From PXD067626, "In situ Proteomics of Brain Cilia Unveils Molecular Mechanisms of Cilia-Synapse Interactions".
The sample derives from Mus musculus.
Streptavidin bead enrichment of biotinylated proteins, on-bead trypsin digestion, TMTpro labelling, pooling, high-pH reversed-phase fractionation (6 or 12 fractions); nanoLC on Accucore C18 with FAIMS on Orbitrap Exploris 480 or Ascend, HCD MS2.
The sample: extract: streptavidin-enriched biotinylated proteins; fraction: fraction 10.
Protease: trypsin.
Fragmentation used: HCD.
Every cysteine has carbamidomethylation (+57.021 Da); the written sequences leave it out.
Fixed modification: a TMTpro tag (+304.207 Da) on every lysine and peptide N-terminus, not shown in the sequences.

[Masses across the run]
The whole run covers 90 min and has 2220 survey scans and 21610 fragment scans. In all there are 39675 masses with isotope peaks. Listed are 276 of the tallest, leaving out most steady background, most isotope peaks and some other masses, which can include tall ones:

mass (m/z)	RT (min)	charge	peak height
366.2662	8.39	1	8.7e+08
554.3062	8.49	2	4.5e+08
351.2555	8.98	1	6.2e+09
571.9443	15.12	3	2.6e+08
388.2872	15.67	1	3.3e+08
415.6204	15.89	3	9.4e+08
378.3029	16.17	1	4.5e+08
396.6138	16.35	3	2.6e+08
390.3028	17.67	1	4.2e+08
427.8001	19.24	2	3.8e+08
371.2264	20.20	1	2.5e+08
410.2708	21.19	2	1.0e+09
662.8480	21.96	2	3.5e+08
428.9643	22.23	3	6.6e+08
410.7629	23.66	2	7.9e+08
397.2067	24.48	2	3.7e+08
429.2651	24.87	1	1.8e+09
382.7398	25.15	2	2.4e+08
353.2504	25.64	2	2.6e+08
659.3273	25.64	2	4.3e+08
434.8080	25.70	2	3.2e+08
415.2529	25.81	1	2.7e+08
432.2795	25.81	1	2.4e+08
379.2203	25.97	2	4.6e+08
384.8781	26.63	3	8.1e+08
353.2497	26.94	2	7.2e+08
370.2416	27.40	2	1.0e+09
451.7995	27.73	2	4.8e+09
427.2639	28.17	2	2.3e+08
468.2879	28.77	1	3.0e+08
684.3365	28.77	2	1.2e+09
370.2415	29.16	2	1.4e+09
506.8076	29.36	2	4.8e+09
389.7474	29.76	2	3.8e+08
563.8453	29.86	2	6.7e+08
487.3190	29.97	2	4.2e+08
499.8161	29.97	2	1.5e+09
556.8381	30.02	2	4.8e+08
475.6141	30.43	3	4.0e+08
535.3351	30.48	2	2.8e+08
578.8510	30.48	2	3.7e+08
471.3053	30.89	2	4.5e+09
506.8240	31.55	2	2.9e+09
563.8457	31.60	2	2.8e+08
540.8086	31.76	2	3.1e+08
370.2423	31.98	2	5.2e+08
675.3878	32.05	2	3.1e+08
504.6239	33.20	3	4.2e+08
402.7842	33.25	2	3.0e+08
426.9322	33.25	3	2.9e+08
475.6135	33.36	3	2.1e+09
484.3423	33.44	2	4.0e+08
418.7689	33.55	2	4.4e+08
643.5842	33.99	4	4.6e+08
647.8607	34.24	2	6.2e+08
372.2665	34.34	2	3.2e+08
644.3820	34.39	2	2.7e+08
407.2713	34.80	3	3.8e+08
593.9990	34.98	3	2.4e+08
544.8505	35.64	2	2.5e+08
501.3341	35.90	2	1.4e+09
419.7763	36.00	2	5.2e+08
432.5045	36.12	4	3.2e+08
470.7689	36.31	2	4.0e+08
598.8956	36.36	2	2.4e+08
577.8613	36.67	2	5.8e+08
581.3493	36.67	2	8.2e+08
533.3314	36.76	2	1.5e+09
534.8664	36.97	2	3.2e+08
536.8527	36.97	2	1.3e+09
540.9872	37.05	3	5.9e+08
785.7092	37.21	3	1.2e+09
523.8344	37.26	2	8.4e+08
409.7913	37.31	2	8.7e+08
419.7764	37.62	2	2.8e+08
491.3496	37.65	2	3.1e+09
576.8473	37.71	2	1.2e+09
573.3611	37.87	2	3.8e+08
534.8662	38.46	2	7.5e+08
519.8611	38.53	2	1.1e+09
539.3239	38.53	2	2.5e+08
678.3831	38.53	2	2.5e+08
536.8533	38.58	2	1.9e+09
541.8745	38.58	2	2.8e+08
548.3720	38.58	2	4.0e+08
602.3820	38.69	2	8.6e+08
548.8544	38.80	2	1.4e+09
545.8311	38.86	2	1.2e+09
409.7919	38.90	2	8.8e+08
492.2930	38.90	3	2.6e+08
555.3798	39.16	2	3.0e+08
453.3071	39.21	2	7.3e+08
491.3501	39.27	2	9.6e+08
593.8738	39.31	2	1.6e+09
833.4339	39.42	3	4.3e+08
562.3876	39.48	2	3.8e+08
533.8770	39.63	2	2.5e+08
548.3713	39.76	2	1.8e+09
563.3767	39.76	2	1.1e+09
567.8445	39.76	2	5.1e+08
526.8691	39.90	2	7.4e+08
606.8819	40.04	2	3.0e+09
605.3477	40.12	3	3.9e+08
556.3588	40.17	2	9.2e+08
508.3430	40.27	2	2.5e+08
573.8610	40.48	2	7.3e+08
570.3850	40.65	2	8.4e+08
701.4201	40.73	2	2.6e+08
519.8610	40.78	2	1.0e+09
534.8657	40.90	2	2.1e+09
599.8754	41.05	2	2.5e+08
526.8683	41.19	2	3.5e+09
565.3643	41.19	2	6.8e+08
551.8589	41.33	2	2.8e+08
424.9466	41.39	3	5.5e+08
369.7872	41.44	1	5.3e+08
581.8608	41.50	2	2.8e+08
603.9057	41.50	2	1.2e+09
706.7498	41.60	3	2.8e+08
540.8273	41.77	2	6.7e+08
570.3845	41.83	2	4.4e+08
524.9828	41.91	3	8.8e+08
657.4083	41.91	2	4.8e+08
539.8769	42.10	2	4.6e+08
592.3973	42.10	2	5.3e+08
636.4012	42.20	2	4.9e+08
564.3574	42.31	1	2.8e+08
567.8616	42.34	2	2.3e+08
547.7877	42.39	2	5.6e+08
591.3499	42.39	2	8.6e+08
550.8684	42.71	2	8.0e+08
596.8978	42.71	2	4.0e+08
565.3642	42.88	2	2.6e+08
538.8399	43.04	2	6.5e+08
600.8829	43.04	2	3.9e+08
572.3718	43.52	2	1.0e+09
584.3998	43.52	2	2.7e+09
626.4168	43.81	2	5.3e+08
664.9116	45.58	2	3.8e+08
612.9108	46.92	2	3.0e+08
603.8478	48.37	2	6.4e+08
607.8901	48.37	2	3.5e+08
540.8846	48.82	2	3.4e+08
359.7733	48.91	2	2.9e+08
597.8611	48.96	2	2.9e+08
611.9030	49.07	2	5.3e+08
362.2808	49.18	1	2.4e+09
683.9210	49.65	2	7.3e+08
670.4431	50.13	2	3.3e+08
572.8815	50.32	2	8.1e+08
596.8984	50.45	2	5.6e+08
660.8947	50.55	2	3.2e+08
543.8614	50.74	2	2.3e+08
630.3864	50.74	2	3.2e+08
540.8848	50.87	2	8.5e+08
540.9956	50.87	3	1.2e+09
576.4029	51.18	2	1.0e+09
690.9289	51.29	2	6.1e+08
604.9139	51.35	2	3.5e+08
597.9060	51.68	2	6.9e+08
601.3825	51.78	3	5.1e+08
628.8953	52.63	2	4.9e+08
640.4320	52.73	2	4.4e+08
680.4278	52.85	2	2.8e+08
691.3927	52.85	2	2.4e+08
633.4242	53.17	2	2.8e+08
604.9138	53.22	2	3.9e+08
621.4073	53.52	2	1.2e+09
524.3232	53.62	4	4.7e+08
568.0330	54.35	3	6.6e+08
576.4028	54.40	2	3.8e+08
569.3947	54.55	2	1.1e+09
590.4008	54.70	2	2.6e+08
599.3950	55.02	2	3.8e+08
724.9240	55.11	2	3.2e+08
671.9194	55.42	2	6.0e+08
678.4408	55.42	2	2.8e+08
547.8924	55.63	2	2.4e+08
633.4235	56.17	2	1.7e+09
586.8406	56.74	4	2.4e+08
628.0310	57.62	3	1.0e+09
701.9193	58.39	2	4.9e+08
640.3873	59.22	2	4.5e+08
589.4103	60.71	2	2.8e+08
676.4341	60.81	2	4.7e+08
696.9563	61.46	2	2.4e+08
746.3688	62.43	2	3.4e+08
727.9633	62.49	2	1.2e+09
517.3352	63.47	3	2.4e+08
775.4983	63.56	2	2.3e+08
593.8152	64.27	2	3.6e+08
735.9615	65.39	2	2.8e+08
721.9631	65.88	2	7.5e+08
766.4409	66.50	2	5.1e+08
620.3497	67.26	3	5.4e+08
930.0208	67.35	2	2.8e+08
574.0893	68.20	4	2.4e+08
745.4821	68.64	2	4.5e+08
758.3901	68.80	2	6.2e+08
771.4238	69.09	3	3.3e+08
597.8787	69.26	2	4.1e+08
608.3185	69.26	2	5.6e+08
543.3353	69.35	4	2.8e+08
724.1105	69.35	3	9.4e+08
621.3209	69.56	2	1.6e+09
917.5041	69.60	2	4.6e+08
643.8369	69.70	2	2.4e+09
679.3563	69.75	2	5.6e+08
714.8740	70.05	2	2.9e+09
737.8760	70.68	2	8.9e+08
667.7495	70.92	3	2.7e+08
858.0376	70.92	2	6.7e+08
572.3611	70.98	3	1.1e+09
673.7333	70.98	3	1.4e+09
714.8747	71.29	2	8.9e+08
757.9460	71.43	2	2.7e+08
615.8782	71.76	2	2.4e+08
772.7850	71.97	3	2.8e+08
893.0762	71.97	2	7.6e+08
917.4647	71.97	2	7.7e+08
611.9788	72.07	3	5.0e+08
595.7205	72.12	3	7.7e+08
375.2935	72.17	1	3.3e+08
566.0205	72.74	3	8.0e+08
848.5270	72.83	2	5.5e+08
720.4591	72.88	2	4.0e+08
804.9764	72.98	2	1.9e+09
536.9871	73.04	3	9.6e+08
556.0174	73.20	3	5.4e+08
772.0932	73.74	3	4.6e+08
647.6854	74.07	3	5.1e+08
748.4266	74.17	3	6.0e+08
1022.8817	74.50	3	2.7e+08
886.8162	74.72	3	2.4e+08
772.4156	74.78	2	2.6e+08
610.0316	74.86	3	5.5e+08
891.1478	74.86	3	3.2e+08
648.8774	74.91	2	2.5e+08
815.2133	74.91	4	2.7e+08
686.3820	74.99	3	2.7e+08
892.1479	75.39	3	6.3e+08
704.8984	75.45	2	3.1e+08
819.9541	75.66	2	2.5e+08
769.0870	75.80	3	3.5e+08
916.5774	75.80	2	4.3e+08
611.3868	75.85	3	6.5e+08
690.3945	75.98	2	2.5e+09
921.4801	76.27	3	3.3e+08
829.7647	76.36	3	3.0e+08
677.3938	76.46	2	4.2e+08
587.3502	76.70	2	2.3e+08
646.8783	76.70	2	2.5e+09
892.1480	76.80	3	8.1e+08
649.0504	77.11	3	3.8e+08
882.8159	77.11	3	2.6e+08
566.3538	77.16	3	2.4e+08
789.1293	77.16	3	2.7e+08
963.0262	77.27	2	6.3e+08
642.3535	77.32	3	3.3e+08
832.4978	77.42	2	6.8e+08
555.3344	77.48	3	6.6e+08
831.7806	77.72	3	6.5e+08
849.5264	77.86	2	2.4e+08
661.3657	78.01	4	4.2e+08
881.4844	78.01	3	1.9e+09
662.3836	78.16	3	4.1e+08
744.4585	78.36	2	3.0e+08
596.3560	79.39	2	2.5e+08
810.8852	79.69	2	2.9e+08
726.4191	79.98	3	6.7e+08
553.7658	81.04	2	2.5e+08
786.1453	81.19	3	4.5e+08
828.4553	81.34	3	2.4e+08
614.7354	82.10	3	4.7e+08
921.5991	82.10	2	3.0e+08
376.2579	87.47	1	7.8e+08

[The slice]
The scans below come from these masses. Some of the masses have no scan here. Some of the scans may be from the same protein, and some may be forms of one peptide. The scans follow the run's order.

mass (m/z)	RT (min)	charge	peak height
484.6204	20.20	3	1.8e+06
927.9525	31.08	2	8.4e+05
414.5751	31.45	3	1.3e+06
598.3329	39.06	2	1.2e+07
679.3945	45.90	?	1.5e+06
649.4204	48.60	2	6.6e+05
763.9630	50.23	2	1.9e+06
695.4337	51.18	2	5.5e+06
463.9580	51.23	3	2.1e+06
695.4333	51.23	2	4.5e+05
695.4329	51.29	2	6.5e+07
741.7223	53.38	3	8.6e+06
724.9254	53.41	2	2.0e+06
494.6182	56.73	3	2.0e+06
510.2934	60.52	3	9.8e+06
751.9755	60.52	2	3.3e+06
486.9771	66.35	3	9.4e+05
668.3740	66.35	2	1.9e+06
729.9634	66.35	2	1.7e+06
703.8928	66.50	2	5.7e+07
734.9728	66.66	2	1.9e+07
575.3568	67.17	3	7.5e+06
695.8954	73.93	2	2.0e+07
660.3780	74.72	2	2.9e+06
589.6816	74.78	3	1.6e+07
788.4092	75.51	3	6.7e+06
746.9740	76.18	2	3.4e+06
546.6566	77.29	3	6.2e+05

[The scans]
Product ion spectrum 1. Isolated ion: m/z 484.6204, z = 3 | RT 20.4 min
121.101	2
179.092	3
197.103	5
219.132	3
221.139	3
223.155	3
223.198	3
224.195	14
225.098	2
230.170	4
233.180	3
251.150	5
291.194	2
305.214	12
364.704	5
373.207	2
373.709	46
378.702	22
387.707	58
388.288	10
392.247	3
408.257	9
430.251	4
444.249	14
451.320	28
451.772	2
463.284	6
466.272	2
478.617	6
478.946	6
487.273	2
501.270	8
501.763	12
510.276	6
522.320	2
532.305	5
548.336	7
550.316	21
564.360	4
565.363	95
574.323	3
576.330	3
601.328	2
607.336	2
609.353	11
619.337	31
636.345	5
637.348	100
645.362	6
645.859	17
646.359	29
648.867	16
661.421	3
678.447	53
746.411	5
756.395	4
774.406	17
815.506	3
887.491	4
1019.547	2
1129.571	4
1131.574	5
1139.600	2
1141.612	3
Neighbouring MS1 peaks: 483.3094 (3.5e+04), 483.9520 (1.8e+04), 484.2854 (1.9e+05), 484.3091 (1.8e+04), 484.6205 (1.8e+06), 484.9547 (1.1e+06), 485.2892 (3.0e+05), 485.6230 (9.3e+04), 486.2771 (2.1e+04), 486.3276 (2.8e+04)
Likeliest peptide: SASSHLNK (99%)
Ions assigned: y1 at 451.320, y2 at 565.363, y3 at 678.447, y4 at 815.506, y4++ at 408.257, y5++ at 451.772, b1 at 392.247, b2 at 463.284, b3 at 550.316, b4 at 637.348, b5 at 774.406, b5++ at 387.707, b6 at 887.491, b6++ at 444.249, b7++ at 501.270, y2-NH3 at 548.336, y3-NH3 at 661.421, b3-H2O at 532.305, b4-H2O at 619.337, b5-H2O at 756.395, b5-H2O++ at 378.702, a3 at 522.320, a4 at 609.353, a5 at 746.411, precursor-H2O+++ at 478.617, precursor-NH3+++ at 478.946, int(SH-CO) at 197.103, int(HL-CO) at 223.155, int(SH) at 225.098, int(HL) at 251.150, tag ion at 305.214

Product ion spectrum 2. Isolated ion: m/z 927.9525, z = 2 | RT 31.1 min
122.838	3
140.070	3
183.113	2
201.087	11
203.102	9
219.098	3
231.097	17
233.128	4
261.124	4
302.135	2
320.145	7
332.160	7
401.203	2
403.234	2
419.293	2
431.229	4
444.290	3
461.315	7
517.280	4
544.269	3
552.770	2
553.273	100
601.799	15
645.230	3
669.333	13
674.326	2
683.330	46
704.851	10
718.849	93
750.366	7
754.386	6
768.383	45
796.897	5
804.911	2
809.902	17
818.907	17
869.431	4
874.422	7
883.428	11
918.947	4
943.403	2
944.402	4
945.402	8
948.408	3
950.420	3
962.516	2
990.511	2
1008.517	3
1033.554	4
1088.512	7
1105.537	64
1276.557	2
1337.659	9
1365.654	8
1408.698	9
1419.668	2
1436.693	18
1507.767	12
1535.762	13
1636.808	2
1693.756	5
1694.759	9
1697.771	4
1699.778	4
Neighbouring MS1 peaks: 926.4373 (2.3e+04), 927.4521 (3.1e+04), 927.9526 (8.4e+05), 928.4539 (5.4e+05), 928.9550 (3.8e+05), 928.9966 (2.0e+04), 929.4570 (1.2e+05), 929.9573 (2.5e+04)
Likeliest peptide: RPSANCDPYAVTEA (99%)
Ions assigned: y2 at 219.098, y3 at 320.145, y7 at 750.366, b1 at 461.315, b6 at 990.511, b7 at 1105.537, b7++ at 553.273, b8++ at 601.799, b9 at 1365.654, b9++ at 683.330, b10 at 1436.693, b10++ at 718.849, b11 at 1535.762, b11++ at 768.383, b12 at 1636.808, b12++ at 818.907, b13++ at 883.428, y2-H2O at 201.087, y3-H2O at 302.135, y4-H2O at 401.203, b7-NH3 at 1088.512, b7-H2O++ at 544.269, b9-H2O++ at 674.326, b10-NH3 at 1419.668, b12-H2O++ at 809.902, b13-H2O++ at 874.422, a6 at 962.516, a9 at 1337.659, a10 at 1408.698, a11 at 1507.767, precursor-H2O++ at 918.947, int(TE-CO) at 203.102, int(TE) at 231.097, int(PY-CO) at 233.128, int(PY) at 261.124, int(PYA) at 332.160, int(PYAV) at 431.229, int(PSANCD) at 645.230

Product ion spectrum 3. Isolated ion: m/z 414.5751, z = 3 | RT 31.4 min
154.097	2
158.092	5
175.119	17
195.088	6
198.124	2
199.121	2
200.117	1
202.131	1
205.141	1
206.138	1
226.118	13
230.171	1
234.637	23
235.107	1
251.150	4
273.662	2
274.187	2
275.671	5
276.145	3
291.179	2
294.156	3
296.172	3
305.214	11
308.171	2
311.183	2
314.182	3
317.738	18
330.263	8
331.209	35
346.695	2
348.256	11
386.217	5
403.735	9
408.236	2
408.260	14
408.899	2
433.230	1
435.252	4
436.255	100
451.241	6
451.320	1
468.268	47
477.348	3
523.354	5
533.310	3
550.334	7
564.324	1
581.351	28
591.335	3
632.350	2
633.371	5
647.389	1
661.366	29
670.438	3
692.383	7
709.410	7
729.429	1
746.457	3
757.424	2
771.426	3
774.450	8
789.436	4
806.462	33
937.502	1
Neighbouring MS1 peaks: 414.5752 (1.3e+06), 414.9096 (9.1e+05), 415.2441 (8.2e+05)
Likeliest peptide: MPQLHGVR (99%)
Ions assigned: y1 at 175.119, y2 at 274.187, y3 at 331.209, y4 at 468.268, y4++ at 234.637, y5 at 581.351, y5++ at 291.179, y6 at 709.410, y7 at 806.462, y7++ at 403.735, b1 at 436.255, b2 at 533.310, b3 at 661.366, b4 at 774.450, y1-NH3 at 158.092, y3-NH3 at 314.182, y4-NH3 at 451.241, y5-NH3 at 564.324, y6-NH3 at 692.383, y6-NH3++ at 346.695, y7-NH3 at 789.436, b4-NH3 at 757.424, a1 at 408.260, a3 at 633.371, a4 at 746.457, precursor-NH3+++ at 408.899, int(HG) at 195.088, int(PQ-CO) at 198.124, int(PQ) at 226.118, int(LH) at 251.150, int(HGV) at 294.156, int(LHG) at 308.171, int(PQLHGV) at 632.350, tag ion at 305.214

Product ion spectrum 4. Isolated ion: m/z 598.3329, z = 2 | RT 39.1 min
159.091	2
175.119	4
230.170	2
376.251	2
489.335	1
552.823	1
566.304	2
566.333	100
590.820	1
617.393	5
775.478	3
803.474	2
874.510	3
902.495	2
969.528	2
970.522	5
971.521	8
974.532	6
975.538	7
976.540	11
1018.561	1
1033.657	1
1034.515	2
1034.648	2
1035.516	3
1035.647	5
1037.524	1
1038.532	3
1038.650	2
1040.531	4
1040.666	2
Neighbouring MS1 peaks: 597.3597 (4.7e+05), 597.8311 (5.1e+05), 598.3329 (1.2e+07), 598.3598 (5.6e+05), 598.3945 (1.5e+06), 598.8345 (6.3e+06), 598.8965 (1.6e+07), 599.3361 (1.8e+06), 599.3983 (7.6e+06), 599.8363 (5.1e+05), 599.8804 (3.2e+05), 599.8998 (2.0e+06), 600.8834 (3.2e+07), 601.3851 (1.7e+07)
Likeliest peptide: ALQWAM(+15.99)R (90%)
Ions assigned: y1 at 175.119, b1 at 376.251, b2 at 489.335, b3 at 617.393, b4 at 803.474, b5 at 874.510, a4 at 775.478, precursor-CH4SO++ at 566.333, imm W at 159.091

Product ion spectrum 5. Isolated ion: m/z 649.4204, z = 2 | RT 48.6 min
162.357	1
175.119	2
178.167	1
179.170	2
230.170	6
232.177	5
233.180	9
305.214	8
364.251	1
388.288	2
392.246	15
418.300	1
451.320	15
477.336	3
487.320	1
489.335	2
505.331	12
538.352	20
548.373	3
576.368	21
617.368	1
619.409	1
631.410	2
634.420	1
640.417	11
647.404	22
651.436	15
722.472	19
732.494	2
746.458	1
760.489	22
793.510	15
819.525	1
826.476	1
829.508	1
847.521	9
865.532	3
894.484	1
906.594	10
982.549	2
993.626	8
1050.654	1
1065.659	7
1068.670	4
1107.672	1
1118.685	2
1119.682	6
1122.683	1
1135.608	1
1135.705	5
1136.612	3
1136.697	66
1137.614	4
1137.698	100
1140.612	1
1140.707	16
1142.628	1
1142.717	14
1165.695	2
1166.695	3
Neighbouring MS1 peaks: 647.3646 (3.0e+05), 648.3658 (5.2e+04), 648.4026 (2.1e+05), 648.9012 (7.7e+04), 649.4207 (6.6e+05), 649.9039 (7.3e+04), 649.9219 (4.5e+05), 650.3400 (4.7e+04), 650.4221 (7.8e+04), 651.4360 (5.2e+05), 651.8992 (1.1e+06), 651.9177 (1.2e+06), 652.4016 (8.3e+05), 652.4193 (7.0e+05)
Likeliest peptide: SLAALSK (99%)
Ions assigned: y1 at 451.320, y2 at 538.352, y3 at 651.436, y4 at 722.472, y5 at 793.510, y6 at 906.594, b1 at 392.246, b2 at 505.331, b3 at 576.368, b4 at 647.404, b5 at 760.489, b6 at 847.521, b2-H2O at 487.320, b6-H2O at 829.508, a1 at 364.251, a2 at 477.336, a3 at 548.373, a4 at 619.409, a5 at 732.494, a6 at 819.525, precursor-H2O++ at 640.417, tag ion at 305.214

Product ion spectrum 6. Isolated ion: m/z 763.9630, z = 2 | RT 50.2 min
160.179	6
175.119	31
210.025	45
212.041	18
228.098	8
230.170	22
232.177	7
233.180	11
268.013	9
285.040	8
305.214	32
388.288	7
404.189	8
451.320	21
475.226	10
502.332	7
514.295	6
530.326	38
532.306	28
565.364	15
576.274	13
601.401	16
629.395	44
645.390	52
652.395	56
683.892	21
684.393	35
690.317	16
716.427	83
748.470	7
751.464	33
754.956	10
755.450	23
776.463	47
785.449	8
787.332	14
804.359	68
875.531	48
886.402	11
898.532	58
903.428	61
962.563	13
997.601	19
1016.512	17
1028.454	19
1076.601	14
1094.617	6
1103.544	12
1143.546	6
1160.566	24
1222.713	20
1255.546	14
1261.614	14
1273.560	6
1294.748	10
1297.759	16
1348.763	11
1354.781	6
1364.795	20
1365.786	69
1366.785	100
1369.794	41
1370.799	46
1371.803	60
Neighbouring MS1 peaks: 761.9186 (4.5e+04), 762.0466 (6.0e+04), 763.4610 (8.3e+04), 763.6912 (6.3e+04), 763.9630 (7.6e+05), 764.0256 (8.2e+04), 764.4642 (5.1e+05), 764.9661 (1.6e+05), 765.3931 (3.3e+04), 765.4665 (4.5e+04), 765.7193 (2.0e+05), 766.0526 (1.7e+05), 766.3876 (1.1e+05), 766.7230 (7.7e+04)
Likeliest peptide: PQVFVSNK (99%)
Ions assigned: y1 at 451.320, y2 at 565.364, y3 at 652.395, y4 at 751.464, y5 at 898.532, y6 at 997.601, b2 at 530.326, b3 at 629.395, b4 at 776.463, b5 at 875.531, b6 at 962.563, b7 at 1076.601, a2 at 502.332, a3 at 601.401, a4 at 748.470, precursor-H2O++ at 754.956, precursor-NH3++ at 755.450, tag ion at 305.214

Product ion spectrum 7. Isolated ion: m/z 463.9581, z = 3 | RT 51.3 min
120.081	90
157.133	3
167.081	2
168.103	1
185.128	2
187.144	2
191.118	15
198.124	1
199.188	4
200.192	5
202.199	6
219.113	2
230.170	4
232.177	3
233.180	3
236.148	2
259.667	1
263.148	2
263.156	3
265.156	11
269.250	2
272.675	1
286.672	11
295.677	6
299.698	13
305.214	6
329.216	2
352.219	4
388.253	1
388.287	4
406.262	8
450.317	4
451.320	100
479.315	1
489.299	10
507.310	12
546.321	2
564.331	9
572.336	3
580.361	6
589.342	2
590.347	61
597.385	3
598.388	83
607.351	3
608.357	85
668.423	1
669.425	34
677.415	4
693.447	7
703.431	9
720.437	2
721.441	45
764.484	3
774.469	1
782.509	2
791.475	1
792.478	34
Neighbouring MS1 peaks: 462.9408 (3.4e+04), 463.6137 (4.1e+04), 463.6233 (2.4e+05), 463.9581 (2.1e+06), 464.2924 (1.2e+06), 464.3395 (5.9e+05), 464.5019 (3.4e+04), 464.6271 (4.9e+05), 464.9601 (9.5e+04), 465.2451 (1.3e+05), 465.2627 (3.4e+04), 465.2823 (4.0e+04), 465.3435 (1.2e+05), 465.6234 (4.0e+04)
Likeliest peptide: TTTLAFK (99%)
Ions assigned: y1 at 451.320, y2 at 598.388, y2++ at 299.698, y3 at 669.425, y4 at 782.509, b1 at 406.262, b2 at 507.310, b3 at 608.357, b4 at 721.441, b5 at 792.478, b2-H2O at 489.299, b3-H2O at 590.347, b4-H2O at 703.431, b5-H2O at 774.469, a2 at 479.315, a3 at 580.361, a4 at 693.447, a5 at 764.484, int(LA-CO) at 157.133, int(LA) at 185.128, int(AF-CO) at 191.118, int(AF) at 219.113, imm F at 120.081, tag ion at 305.214

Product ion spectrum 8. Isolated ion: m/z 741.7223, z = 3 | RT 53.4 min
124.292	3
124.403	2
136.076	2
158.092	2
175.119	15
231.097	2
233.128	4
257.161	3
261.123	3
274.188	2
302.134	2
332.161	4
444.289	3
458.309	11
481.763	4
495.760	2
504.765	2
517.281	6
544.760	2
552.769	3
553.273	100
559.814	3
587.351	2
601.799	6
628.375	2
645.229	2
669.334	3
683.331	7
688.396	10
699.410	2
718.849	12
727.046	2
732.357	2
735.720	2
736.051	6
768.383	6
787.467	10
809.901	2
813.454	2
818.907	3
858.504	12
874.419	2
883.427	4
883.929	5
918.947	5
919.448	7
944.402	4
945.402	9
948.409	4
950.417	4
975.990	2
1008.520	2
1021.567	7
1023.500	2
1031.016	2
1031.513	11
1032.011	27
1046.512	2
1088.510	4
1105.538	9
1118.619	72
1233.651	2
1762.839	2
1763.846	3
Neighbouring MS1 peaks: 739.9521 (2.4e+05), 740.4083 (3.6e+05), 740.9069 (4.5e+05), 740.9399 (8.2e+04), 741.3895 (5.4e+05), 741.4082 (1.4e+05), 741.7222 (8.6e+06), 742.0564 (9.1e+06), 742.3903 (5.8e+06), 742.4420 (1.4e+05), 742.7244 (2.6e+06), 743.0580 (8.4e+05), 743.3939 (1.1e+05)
Against scan 2, this peptide measures about 368.25 Da heavier. Recurring here: scan 2's b7, b7++, b8++, b9++, b10++, b11++, b12++ and b13++. Moved by the same mass: scan 2's y2 to 587.351 (y5 here), y3 to 688.396 (y6 here), y7 to 1118.619 (y10 here).
Likeliest peptide: RPSANCDPYAVTEAIVR (99%)
Ions assigned: y1 at 175.119, y2 at 274.188, y4 at 458.309, y5 at 587.351, y6 at 688.396, y7 at 787.467, y8 at 858.504, y9 at 1021.567, y10 at 1118.619, y10++ at 559.814, y11 at 1233.651, y16 at 1762.839, b6++ at 495.760, b7 at 1105.538, b7++ at 553.273, b8++ at 601.799, b9++ at 683.331, b10++ at 718.849, b11++ at 768.383, b12++ at 818.907, b13++ at 883.427, b14++ at 918.947, y1-NH3 at 158.092, y2-NH3 at 257.161, b3-NH3 at 628.375, b4-NH3 at 699.410, b5-NH3 at 813.454, b7-NH3 at 1088.510, b7-NH3++ at 544.760, b12-H2O++ at 809.901, b13-H2O++ at 874.419, precursor-H2O+++ at 735.720, precursor-NH3+++ at 736.051, int(TE) at 231.097, int(PY-CO) at 233.128, int(PY) at 261.123, int(TEA) at 302.134, int(PYA) at 332.161, int(PSANCD) at 645.229, imm Y at 136.076, b13++ isotope at 883.929, b14++ isotope at 919.448, y16 isotope at 1763.846

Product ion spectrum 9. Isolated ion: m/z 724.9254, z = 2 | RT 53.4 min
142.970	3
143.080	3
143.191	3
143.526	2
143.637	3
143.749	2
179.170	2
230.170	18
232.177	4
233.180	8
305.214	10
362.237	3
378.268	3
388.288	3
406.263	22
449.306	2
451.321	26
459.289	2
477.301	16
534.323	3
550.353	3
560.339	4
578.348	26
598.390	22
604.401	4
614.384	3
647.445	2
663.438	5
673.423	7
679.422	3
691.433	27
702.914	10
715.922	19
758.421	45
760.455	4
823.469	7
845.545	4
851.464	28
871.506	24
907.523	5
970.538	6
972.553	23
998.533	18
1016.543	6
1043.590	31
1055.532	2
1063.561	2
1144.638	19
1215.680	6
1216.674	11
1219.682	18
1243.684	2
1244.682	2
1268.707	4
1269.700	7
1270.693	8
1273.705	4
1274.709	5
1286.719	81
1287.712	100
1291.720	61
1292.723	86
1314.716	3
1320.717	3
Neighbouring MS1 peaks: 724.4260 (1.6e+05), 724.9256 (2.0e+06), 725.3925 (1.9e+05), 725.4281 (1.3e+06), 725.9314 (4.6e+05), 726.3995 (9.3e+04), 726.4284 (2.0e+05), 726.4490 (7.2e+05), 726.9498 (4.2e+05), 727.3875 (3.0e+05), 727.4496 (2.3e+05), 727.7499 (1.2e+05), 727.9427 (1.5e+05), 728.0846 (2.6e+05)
Likeliest peptide: TATLCFK (99%)
Ions assigned: y1 at 451.321, y2 at 598.390, y3 at 758.421, y4 at 871.506, y5 at 972.553, y6 at 1043.590, b1 at 406.263, b2 at 477.301, b3 at 578.348, b4 at 691.433, b5 at 851.464, b6 at 998.533, b2-H2O at 459.289, b3-H2O at 560.339, b4-H2O at 673.423, a1 at 378.268, a2 at 449.306, a3 at 550.353, a4 at 663.438, a5 at 823.469, a6 at 970.538, precursor-H2O++ at 715.922, tag ion at 305.214

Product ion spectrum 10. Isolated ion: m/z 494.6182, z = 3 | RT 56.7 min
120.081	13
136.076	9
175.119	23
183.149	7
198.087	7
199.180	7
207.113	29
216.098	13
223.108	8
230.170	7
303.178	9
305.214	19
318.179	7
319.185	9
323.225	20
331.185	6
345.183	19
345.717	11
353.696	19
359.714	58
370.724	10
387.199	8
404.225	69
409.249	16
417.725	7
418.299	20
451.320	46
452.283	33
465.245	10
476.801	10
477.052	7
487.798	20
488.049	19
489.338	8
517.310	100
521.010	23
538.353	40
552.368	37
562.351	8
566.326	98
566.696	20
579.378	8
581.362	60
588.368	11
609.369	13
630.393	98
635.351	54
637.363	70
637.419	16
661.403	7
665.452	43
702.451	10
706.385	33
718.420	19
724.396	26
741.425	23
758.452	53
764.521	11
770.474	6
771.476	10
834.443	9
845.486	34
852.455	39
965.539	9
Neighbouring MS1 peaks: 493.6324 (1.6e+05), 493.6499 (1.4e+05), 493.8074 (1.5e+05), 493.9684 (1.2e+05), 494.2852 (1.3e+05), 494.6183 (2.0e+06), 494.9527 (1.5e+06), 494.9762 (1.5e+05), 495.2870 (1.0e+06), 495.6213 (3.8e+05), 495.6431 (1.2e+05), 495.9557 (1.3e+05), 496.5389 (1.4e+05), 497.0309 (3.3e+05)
Likeliest peptide: FNASQLITQR (99%)
Ions assigned: y1 at 175.119, y2 at 303.178, y3 at 404.225, y4 at 517.310, y5 at 630.393, y6 at 758.452, y7 at 845.486, b1 at 452.283, b2 at 566.326, b3 at 637.363, b4 at 724.396, b5 at 852.455, b6 at 965.539, y3-NH3 at 387.199, y6-NH3 at 741.425, y6-H2O++ at 370.724, b4-H2O at 706.385, b5-H2O at 834.443, a3 at 609.369, int(SQ-H2O) at 198.087, int(SQ) at 216.098, imm F at 120.081, tag ion at 305.214

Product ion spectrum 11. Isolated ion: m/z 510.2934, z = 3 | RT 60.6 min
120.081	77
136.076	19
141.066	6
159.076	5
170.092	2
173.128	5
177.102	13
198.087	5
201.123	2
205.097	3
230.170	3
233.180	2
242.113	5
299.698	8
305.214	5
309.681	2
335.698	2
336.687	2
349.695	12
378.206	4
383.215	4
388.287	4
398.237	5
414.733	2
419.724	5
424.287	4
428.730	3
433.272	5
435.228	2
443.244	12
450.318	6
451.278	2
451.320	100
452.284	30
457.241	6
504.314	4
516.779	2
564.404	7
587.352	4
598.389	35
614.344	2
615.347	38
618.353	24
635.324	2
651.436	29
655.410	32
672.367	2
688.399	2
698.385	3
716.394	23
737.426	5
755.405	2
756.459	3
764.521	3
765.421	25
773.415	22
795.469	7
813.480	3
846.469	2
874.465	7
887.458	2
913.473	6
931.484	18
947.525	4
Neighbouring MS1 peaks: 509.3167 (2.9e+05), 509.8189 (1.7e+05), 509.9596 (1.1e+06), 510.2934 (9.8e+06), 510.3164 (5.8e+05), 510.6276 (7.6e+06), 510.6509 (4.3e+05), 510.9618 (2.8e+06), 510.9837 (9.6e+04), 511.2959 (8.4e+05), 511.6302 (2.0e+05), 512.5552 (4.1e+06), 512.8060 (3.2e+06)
Likeliest peptide: FYTGTGFK (99%)
Ions assigned: y1 at 451.320, y2 at 598.389, y2++ at 299.698, y3 at 655.410, y4 at 756.459, y5 at 813.480, b1 at 452.284, b2 at 615.347, b3 at 716.394, b4 at 773.415, b5 at 874.465, b6 at 931.484, y5-H2O at 795.469, y5-H2O++ at 398.237, b3-H2O at 698.385, b4-H2O at 755.405, b6-H2O at 913.473, a1 at 424.287, a2 at 587.352, a3 at 688.399, a5 at 846.469, int(TG-H2O) at 141.066, int(TG) at 159.076, int(GF-CO) at 177.102, int(GF) at 205.097, imm F at 120.081, imm Y at 136.076, tag ion at 305.214

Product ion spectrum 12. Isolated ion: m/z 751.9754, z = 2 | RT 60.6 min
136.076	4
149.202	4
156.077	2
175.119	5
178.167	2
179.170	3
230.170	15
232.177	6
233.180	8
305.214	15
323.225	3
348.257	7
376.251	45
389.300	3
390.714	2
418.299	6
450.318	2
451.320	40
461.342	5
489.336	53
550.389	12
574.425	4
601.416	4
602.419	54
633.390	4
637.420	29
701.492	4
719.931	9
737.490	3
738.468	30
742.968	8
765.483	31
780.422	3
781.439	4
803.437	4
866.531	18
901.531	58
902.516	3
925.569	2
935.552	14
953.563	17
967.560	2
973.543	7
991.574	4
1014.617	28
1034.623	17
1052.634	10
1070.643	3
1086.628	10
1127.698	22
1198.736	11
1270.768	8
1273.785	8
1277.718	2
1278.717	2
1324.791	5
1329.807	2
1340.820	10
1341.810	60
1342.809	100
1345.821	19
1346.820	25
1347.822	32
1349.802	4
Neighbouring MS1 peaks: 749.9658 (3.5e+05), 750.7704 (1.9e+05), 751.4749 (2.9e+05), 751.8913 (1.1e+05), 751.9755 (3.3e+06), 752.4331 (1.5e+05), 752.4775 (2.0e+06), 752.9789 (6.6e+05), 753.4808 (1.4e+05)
Likeliest peptide: ALIYTSVK (99%)
Ions assigned: y1 at 451.320, y2 at 550.389, y3 at 637.420, y4 at 738.468, y5 at 901.531, y6 at 1014.617, y7 at 1127.698, b1 at 376.251, b2 at 489.336, b3 at 602.419, b4 at 765.483, b5 at 866.531, b6 at 953.563, b7 at 1052.634, b6-H2O at 935.552, b7-H2O at 1034.623, a1 at 348.257, a2 at 461.342, a3 at 574.425, a4 at 737.490, a6 at 925.569, precursor-H2O++ at 742.968, imm Y at 136.076, tag ion at 305.214

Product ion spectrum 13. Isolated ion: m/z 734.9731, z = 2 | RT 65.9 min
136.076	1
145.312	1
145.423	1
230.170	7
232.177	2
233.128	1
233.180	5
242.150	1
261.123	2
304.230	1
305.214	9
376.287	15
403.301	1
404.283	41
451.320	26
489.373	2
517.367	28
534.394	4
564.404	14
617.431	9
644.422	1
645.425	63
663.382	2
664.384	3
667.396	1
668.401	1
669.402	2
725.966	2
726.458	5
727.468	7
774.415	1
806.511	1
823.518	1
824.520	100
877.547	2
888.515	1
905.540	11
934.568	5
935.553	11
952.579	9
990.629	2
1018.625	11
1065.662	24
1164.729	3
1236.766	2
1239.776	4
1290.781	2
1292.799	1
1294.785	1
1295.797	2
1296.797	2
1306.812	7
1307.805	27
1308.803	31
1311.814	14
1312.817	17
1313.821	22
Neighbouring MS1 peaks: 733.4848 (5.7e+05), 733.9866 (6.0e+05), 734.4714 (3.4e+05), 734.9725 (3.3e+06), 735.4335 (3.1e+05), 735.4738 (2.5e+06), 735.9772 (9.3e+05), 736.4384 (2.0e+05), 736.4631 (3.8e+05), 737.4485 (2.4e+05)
Likeliest peptide: VLQPYLK (99%)
Ions assigned: y1 at 451.320, y2 at 564.404, y3 at 727.468, y4 at 824.520, y5 at 952.579, y6 at 1065.662, b1 at 404.283, b2 at 517.367, b3 at 645.425, b5 at 905.540, b6 at 1018.625, y4-H2O at 806.511, y5-NH3 at 935.553, b5-NH3 at 888.515, a1 at 376.287, a2 at 489.373, a3 at 617.431, a5 at 877.547, a6 at 990.629, precursor-H2O++ at 725.966, precursor-NH3++ at 726.458, int(PY-CO) at 233.128, int(LQ) at 242.150, int(PY) at 261.123, imm Y at 136.076, tag ion at 305.214

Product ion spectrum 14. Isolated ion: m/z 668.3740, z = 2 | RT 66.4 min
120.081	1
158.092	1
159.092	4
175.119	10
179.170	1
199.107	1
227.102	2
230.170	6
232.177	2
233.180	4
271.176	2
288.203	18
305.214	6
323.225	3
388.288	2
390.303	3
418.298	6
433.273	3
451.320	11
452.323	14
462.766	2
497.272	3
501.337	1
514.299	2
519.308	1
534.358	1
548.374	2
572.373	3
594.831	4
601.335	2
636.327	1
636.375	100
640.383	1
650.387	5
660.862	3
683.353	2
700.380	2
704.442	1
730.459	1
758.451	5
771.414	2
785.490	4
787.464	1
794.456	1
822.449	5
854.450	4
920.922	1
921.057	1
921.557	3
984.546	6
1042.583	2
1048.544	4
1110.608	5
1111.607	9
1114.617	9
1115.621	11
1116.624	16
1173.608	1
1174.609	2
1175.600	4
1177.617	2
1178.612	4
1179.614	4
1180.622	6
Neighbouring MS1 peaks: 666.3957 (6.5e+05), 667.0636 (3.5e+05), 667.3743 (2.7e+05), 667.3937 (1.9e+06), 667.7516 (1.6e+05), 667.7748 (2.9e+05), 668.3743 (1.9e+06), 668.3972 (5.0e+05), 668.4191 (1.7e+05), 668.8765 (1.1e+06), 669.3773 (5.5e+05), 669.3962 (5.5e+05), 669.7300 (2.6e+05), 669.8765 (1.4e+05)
Likeliest peptide: LM(+15.99)AWPELR (99%)
Ions assigned: y1 at 175.119, y2 at 288.203, y4 at 514.299, y5 at 700.380, y6 at 771.414, b1 at 418.298, b3 at 636.375, b4 at 822.449, b6 at 1048.544, y1-NH3 at 158.092, y2-NH3 at 271.176, y4-NH3 at 497.272, y5-NH3 at 683.353, y7-CH4SO at 854.450, b2-CH4SO at 501.337, b3-CH4SO at 572.373, b4-CH4SO at 758.451, b6-CH4SO at 984.546, a1 at 390.303, a4 at 794.456, int(PE-CO) at 199.107, int(PE) at 227.102, imm W at 159.092, tag ion at 305.214

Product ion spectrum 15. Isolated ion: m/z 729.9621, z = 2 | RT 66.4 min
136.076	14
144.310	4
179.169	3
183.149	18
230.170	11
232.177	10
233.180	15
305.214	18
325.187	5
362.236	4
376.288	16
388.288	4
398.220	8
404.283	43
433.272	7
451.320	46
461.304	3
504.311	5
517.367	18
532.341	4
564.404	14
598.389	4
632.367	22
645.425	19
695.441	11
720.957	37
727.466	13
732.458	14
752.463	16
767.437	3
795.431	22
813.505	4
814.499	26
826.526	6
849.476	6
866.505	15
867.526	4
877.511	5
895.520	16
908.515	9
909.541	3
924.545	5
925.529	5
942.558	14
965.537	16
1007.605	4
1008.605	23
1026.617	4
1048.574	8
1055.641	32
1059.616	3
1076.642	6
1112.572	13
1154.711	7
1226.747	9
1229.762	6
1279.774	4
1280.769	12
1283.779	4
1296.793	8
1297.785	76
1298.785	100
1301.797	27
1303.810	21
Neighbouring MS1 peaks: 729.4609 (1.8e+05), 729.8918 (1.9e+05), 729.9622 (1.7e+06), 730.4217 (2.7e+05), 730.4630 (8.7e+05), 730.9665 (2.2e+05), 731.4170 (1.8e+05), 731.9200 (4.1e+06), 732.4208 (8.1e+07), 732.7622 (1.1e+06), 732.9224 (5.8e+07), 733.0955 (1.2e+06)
Likeliest peptide: VLQSYLK (99%)
Ions assigned: y1 at 451.320, y2 at 564.404, y3 at 727.466, y4 at 814.499, y5 at 942.558, y6 at 1055.641, b1 at 404.283, b2 at 517.367, b3 at 645.425, b4 at 732.458, b5 at 895.520, b6 at 1008.605, y5-H2O at 924.545, y5-NH3 at 925.529, b5-H2O at 877.511, a1 at 376.288, a5 at 867.526, precursor-H2O++ at 720.957, imm Y at 136.076, tag ion at 305.214

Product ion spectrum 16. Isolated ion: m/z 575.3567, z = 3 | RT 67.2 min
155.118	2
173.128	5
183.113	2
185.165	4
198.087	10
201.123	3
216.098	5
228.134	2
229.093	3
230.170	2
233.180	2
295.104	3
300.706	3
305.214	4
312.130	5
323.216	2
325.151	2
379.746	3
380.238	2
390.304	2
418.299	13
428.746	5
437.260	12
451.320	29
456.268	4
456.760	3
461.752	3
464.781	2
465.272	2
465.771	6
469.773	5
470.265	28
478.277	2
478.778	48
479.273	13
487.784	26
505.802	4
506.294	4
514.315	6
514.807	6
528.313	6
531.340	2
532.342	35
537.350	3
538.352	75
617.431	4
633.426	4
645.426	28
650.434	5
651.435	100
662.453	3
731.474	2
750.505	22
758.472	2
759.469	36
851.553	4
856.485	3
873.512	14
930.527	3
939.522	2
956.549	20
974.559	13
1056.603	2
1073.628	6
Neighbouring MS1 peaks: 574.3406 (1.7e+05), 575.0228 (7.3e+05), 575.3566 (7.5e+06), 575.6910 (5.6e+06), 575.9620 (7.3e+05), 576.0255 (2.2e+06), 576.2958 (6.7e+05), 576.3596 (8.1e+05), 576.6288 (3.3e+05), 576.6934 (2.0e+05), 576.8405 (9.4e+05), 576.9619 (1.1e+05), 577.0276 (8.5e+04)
Likeliest peptide: LNLNNTVLSK (99%)
Ions assigned: y1 at 451.320, y2 at 538.352, y3 at 651.435, y4 at 750.505, y5 at 851.553, b1 at 418.299, b2 at 532.342, b3 at 645.426, b4 at 759.469, b5 at 873.512, b6 at 974.559, b7 at 1073.628, y3-H2O at 633.426, b5-NH3 at 856.485, b6-H2O at 956.549, b7-NH3 at 1056.603, a1 at 390.304, a3 at 617.431, a4 at 731.474, int(TV-CO) at 173.128, int(TV-H2O) at 183.113, int(NT-H2O) at 198.087, int(TV) at 201.123, int(NT) at 216.098, int(NL) at 228.134, int(NN) at 229.093, tag ion at 305.214

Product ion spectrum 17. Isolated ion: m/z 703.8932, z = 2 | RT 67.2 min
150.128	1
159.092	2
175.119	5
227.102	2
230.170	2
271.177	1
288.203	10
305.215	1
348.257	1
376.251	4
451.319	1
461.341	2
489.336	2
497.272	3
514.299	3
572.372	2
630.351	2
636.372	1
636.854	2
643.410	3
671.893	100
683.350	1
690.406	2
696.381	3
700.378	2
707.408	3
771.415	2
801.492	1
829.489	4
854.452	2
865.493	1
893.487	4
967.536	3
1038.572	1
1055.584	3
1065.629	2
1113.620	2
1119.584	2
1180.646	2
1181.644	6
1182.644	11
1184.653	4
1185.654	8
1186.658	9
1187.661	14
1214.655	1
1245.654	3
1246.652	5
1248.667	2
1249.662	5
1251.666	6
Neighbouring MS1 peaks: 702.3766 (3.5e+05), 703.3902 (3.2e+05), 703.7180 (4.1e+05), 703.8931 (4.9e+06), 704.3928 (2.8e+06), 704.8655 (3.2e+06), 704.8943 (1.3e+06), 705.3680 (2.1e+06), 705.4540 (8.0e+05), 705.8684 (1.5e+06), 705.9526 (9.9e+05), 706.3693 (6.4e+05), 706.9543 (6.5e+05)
Compared with scan 14, the neutral mass is about 71.04 Da heavier. Shared peaks include that scan's y1, y2, y4, y5 and y6. Moved by the same mass: scan 14's b1 to 489.336 (b2 here), b3 to 707.408 (b4 here), b4 to 893.487 (b5 here), b6 to 1119.584 (b7 here).
Likeliest peptide: ALM(+15.99)AWPELR (99%)
Ions assigned: y1 at 175.119, y2 at 288.203, y4 at 514.299, y5 at 700.378, y6 at 771.415, b1 at 376.251, b2 at 489.336, b3 at 636.372, b4 at 707.408, b5 at 893.487, b7 at 1119.584, y2-NH3 at 271.177, y4-NH3 at 497.272, y5-NH3 at 683.350, y7-CH4SO at 854.452, y8-CH4SO at 967.536, b3-CH4SO at 572.372, b4-CH4SO at 643.410, b5-CH4SO at 829.489, b7-CH4SO at 1055.584, b8-H2O at 1214.655, a1 at 348.257, a2 at 461.341, a5 at 865.493, precursor-CH4SO++ at 671.893, imm W at 159.092, tag ion at 305.215

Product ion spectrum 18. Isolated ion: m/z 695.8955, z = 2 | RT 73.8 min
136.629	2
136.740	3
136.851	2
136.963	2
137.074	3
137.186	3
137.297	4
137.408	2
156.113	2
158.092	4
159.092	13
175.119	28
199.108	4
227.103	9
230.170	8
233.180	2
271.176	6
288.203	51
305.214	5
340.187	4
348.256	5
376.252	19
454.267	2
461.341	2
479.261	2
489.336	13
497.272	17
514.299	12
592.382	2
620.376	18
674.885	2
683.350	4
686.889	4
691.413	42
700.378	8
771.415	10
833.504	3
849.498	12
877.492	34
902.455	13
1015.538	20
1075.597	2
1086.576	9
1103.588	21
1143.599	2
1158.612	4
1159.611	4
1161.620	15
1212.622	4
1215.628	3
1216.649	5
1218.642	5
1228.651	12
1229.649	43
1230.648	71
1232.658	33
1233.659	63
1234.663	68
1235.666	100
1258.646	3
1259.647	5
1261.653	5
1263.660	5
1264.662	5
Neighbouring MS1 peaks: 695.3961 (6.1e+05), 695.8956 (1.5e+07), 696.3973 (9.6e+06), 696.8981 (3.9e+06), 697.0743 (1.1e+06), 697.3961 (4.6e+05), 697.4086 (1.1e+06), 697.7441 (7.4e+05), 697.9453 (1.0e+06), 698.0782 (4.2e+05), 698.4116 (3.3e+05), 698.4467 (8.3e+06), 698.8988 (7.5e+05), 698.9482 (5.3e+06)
Relative to scan 17, this peptide measures about 16.00 Da lighter. Shared peaks include that scan's b1, b2, y1, y2, y4, y5 and y6. Moved by the same mass: scan 17's b3 to 620.376, b4 to 691.413, b5 to 877.492, b7 to 1103.588.
Likeliest peptide: ALMAWPELR (99%)
Ions assigned: y1 at 175.119, y2 at 288.203, y4 at 514.299, y5 at 700.378, y6 at 771.415, y7 at 902.455, y8 at 1015.538, b1 at 376.252, b2 at 489.336, b3 at 620.376, b4 at 691.413, b5 at 877.492, b7 at 1103.588, y1-NH3 at 158.092, y2-NH3 at 271.176, y4-NH3 at 497.272, y5-NH3 at 683.350, a1 at 348.256, a2 at 461.341, a3 at 592.382, a5 at 849.498, a7 at 1075.597, precursor-H2O++ at 686.889, int(PEL) at 340.187, imm W at 159.092, tag ion at 305.214

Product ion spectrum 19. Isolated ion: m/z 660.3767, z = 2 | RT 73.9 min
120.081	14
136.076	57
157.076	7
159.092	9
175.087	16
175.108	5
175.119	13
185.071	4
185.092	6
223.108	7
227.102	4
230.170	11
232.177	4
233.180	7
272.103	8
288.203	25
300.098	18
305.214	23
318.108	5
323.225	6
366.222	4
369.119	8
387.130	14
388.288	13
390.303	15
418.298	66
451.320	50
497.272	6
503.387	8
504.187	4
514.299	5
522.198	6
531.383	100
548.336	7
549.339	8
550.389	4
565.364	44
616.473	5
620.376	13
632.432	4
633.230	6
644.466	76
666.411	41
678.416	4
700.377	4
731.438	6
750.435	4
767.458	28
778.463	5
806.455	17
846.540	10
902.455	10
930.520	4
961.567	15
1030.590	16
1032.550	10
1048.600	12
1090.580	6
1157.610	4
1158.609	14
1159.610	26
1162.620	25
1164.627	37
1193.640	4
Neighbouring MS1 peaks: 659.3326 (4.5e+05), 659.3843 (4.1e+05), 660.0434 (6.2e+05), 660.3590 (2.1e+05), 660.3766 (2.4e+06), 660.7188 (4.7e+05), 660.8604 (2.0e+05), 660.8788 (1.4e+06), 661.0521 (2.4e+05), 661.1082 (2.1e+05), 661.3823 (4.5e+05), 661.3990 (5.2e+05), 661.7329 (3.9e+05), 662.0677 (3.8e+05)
Relative to scan 14, this peptide measures about 15.99 Da lighter. Recurring here: that scan's b1, y1, y2, y4 and y5. Moved by the same mass: scan 14's b3 to 620.376, b4 to 806.455, b6 to 1032.550.
Likeliest peptide: LMAWPELR (99%)
Ions assigned: y1 at 175.119, y2 at 288.203, y4 at 514.299, y5 at 700.377, y7 at 902.455, b1 at 418.298, b2 at 549.339, b3 at 620.376, b4 at 806.455, b6 at 1032.550, y4-NH3 at 497.272, a1 at 390.303, a4 at 778.463, imm W at 159.092, tag ion at 305.214

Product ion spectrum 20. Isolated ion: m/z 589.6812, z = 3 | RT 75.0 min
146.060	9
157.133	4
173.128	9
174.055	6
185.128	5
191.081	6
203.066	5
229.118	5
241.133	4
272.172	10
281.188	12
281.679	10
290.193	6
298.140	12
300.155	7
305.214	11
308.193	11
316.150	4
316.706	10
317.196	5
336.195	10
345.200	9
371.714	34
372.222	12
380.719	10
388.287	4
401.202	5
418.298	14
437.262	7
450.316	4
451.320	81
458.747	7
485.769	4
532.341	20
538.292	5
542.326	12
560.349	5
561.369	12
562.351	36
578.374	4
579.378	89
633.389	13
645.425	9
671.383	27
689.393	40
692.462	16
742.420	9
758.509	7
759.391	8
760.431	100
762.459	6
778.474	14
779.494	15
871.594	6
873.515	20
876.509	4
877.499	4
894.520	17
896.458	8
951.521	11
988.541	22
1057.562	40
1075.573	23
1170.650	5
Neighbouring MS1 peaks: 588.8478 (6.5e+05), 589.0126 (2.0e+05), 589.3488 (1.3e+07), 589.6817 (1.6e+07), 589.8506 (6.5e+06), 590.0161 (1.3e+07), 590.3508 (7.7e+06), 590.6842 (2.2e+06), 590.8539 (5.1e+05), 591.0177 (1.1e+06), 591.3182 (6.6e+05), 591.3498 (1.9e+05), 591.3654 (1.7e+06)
Likeliest peptide: PWTALDSLQK (99%)
Ions assigned: y1 at 451.320, y2 at 579.378, y2++ at 290.193, y3 at 692.462, y4 at 779.494, y5 at 894.520, b3 at 689.393, b4 at 760.431, b5 at 873.515, b6 at 988.541, b7 at 1075.573, y2-H2O at 561.369, y2-NH3 at 562.351, y2-NH3++ at 281.679, y5-H2O at 876.509, y5-NH3 at 877.499, b3-H2O at 671.383, b4-H2O at 742.420, b7-H2O at 1057.562, b8-H2O at 1170.650, a2 at 560.349, int(AL-CO) at 157.133, int(AL) at 185.128, int(DS) at 203.066, int(LD) at 229.118, int(LDS-H2O) at 298.140, int(ALD) at 300.155, int(LDS) at 316.150, int(TALD) at 401.202, tag ion at 305.214

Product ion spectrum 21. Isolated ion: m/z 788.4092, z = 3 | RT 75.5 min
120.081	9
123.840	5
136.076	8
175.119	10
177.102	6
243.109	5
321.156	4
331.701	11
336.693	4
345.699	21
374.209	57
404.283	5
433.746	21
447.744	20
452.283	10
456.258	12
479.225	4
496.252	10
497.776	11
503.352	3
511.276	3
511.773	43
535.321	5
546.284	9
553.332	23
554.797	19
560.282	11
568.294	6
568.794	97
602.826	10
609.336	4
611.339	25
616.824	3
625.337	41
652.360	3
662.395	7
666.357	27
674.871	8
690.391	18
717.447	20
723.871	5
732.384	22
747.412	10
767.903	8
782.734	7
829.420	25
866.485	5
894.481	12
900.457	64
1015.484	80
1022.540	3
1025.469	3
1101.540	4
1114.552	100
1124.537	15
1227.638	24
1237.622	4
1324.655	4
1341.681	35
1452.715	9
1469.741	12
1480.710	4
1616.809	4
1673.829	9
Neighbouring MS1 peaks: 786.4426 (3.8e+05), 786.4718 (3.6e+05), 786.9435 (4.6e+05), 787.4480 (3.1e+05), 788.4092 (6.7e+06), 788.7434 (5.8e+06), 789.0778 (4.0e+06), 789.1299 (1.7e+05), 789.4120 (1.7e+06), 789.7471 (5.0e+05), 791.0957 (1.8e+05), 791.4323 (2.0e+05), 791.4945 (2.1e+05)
Likeliest peptide: FTHGFQNIVDAYGIGTYR (99%)
Ions assigned: y1 at 175.119, y4 at 496.252, y5 at 609.336, y6 at 666.357, y7 at 829.420, y8 at 900.457, y9 at 1015.484, y10 at 1114.552, y11 at 1227.638, y12 at 1341.681, y13 at 1469.741, y14 at 1616.809, y15 at 1673.829, b1 at 452.283, b2 at 553.332, b3 at 690.391, b3++ at 345.699, b4 at 747.412, b4++ at 374.209, b5 at 894.481, b5++ at 447.744, b6 at 1022.540, b6++ at 511.773, b7++ at 568.794, b8++ at 625.337, b9++ at 674.871, b10++ at 732.384, b11++ at 767.903, y2-NH3 at 321.156, y4-NH3 at 479.225, y12-NH3 at 1324.655, y13-NH3 at 1452.715, b2-H2O at 535.321, b3-H2O++ at 336.693, b7-NH3++ at 560.282, b8-NH3++ at 616.824, b10-NH3++ at 723.871, a3 at 662.395, a5 at 866.485, precursor-NH3+++ at 782.734, int(QN) at 243.109, imm F at 120.081, imm Y at 136.076

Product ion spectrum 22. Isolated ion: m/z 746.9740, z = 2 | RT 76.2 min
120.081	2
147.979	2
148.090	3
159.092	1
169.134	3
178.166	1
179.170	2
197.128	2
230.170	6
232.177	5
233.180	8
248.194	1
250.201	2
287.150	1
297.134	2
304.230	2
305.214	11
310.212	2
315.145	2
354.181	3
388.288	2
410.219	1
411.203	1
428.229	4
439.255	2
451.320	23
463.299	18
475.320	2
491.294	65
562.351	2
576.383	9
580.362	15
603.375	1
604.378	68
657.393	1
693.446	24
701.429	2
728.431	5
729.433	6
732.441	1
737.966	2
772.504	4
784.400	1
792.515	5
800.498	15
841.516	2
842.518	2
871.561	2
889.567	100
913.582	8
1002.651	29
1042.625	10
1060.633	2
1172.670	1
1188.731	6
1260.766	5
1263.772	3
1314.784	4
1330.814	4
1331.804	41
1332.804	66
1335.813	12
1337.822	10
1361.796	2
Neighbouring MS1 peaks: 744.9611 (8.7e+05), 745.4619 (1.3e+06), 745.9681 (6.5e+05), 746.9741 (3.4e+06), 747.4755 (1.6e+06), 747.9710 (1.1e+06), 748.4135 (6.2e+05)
Likeliest peptide: WLPVLEK (99%)
Ions assigned: y1 at 451.320, y2 at 580.362, y3 at 693.446, y4 at 792.515, y5 at 889.567, y6 at 1002.651, b1 at 491.294, b2 at 604.378, b3 at 701.429, b4 at 800.498, b5 at 913.582, b6 at 1042.625, y2-H2O at 562.351, y5-H2O at 871.561, a1 at 463.299, a2 at 576.383, a4 at 772.504, precursor-H2O++ at 737.966, int(PV-CO) at 169.134, int(PV) at 197.128, int(LPV) at 310.212, int(PVLE) at 439.255, imm W at 159.092, tag ion at 305.214

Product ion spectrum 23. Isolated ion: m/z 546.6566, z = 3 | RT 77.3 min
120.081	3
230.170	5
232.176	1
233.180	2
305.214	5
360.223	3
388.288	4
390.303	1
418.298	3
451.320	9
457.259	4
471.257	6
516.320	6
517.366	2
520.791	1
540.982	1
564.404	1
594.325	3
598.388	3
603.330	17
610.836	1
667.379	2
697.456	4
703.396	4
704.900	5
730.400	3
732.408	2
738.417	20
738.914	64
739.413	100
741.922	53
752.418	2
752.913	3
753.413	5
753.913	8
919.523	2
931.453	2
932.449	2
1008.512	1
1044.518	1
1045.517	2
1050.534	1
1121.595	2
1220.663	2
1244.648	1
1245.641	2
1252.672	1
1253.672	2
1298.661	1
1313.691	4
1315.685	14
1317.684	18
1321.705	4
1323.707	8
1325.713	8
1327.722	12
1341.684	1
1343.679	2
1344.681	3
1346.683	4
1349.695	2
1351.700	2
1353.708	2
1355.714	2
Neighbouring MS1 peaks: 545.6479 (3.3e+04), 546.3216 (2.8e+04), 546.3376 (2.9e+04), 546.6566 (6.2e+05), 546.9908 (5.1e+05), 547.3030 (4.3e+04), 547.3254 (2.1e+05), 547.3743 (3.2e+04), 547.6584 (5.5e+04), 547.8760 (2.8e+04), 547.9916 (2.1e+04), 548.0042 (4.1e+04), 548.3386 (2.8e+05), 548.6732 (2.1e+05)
Likeliest peptide: LVLCEVFK with a sodium ion in place of a proton (+21.982 Da) (unlocalised) (40%); or something unlisted (60%)
Ions assigned: y1 at 451.320, y2 at 598.388, y3 at 697.456, y5 at 1008.512, y6 at 1121.595, y7 at 1220.663, y7++ at 610.836, b1 at 418.298, b2 at 517.366, a1 at 390.303, precursor-NH3+++ at 540.982, imm F at 120.081, tag ion at 305.214

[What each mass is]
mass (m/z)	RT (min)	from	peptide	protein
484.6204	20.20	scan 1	SASSHLNK	Glul
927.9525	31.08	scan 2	RPSANCDPYAVTEA	Glul
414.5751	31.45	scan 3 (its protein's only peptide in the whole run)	MPQLHGVR	Ormdl1 (rests on one peptide)
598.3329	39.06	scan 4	ALQWAM(+15.99)R	Rtl8c
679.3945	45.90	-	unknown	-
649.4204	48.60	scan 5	SLAALSK	Dync2h1
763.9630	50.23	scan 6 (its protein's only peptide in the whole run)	PQVFVSNK	Gmppb (rests on one peptide)
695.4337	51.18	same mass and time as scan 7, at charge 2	TTTLAFK	Psmb5 (or a close relative)
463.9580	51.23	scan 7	TTTLAFK	Psmb5 (or a close relative)
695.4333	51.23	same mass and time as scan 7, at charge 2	TTTLAFK	Psmb5 (or a close relative)
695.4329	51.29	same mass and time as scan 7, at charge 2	TTTLAFK	Psmb5 (or a close relative)
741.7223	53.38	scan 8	RPSANCDPYAVTEAIVR	Glul
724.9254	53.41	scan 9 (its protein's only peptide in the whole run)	TATLCFK	Akap5 (rests on one peptide)
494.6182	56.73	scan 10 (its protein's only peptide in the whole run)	FNASQLITQR	Phb2 (rests on one peptide)
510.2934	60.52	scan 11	FYTGTGFK	Atp6v0a1
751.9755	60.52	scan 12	ALIYTSVK	Dync1li1 (or a close relative)
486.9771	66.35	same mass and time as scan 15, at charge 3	VLQSYLK	Dync2h1
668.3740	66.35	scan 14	LM(+15.99)AWPELR	Rtl8c
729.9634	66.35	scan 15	VLQSYLK	Dync2h1
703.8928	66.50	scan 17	ALM(+15.99)AWPELR	Rtl8c
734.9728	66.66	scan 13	VLQPYLK	Phyhip
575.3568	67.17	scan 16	LNLNNTVLSK	Eprs1
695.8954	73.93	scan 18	ALMAWPELR	Rtl8c
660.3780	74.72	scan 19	LMAWPELR	Rtl8c
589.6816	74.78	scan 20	PWTALDSLQK	Dync1li1
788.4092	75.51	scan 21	FTHGFQNIVDAYGIGTYR	Atp6v0a1
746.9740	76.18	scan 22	WLPVLEK	Dync2h1
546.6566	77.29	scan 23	LVLCEVFK plus a sodium ion in place of a proton (+21.982 Da), site not determined (only a guess)	Glul, if the peptide is right

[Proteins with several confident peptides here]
- Scans 1, 2 and 8: 3 peptides of Glutamine synthetase (Glul, P15105). These scans cover residues 4-11 and 341-357 of its 373 residues. Scan 23 may belong here too.
- Scans 4, 14, 17, 18 and 19: 3 peptides of Cxx1c protein (Rtl8c, Q9D6I0). These scans cover residues 10-18 and 75-81 of its 112 residues.
- Scans 5, 15 and 22: 3 peptides of Cytoplasmic dynein 2 heavy chain 1 (Dync2h1, Q45VK7). These scans cover residues 3787-3793, 3938-3944 and 4092-4098 of its 4306 residues.
- Scans 11 and 21: 2 peptides of V-type proton ATPase 116 kDa subunit a 1 (Atp6v0a1, Q9Z1G4). These scans cover residues 377-394 and 816-823 of its 839 residues.
- Scans 12 and 20: 2 peptides of Cytoplasmic dynein 1 light intermediate chain 1 (Dync1li1, Q8R1Q8). These scans cover residues 155-164 and 281-288 of its 523 residues. 1 of the peptides could also come from a close relative.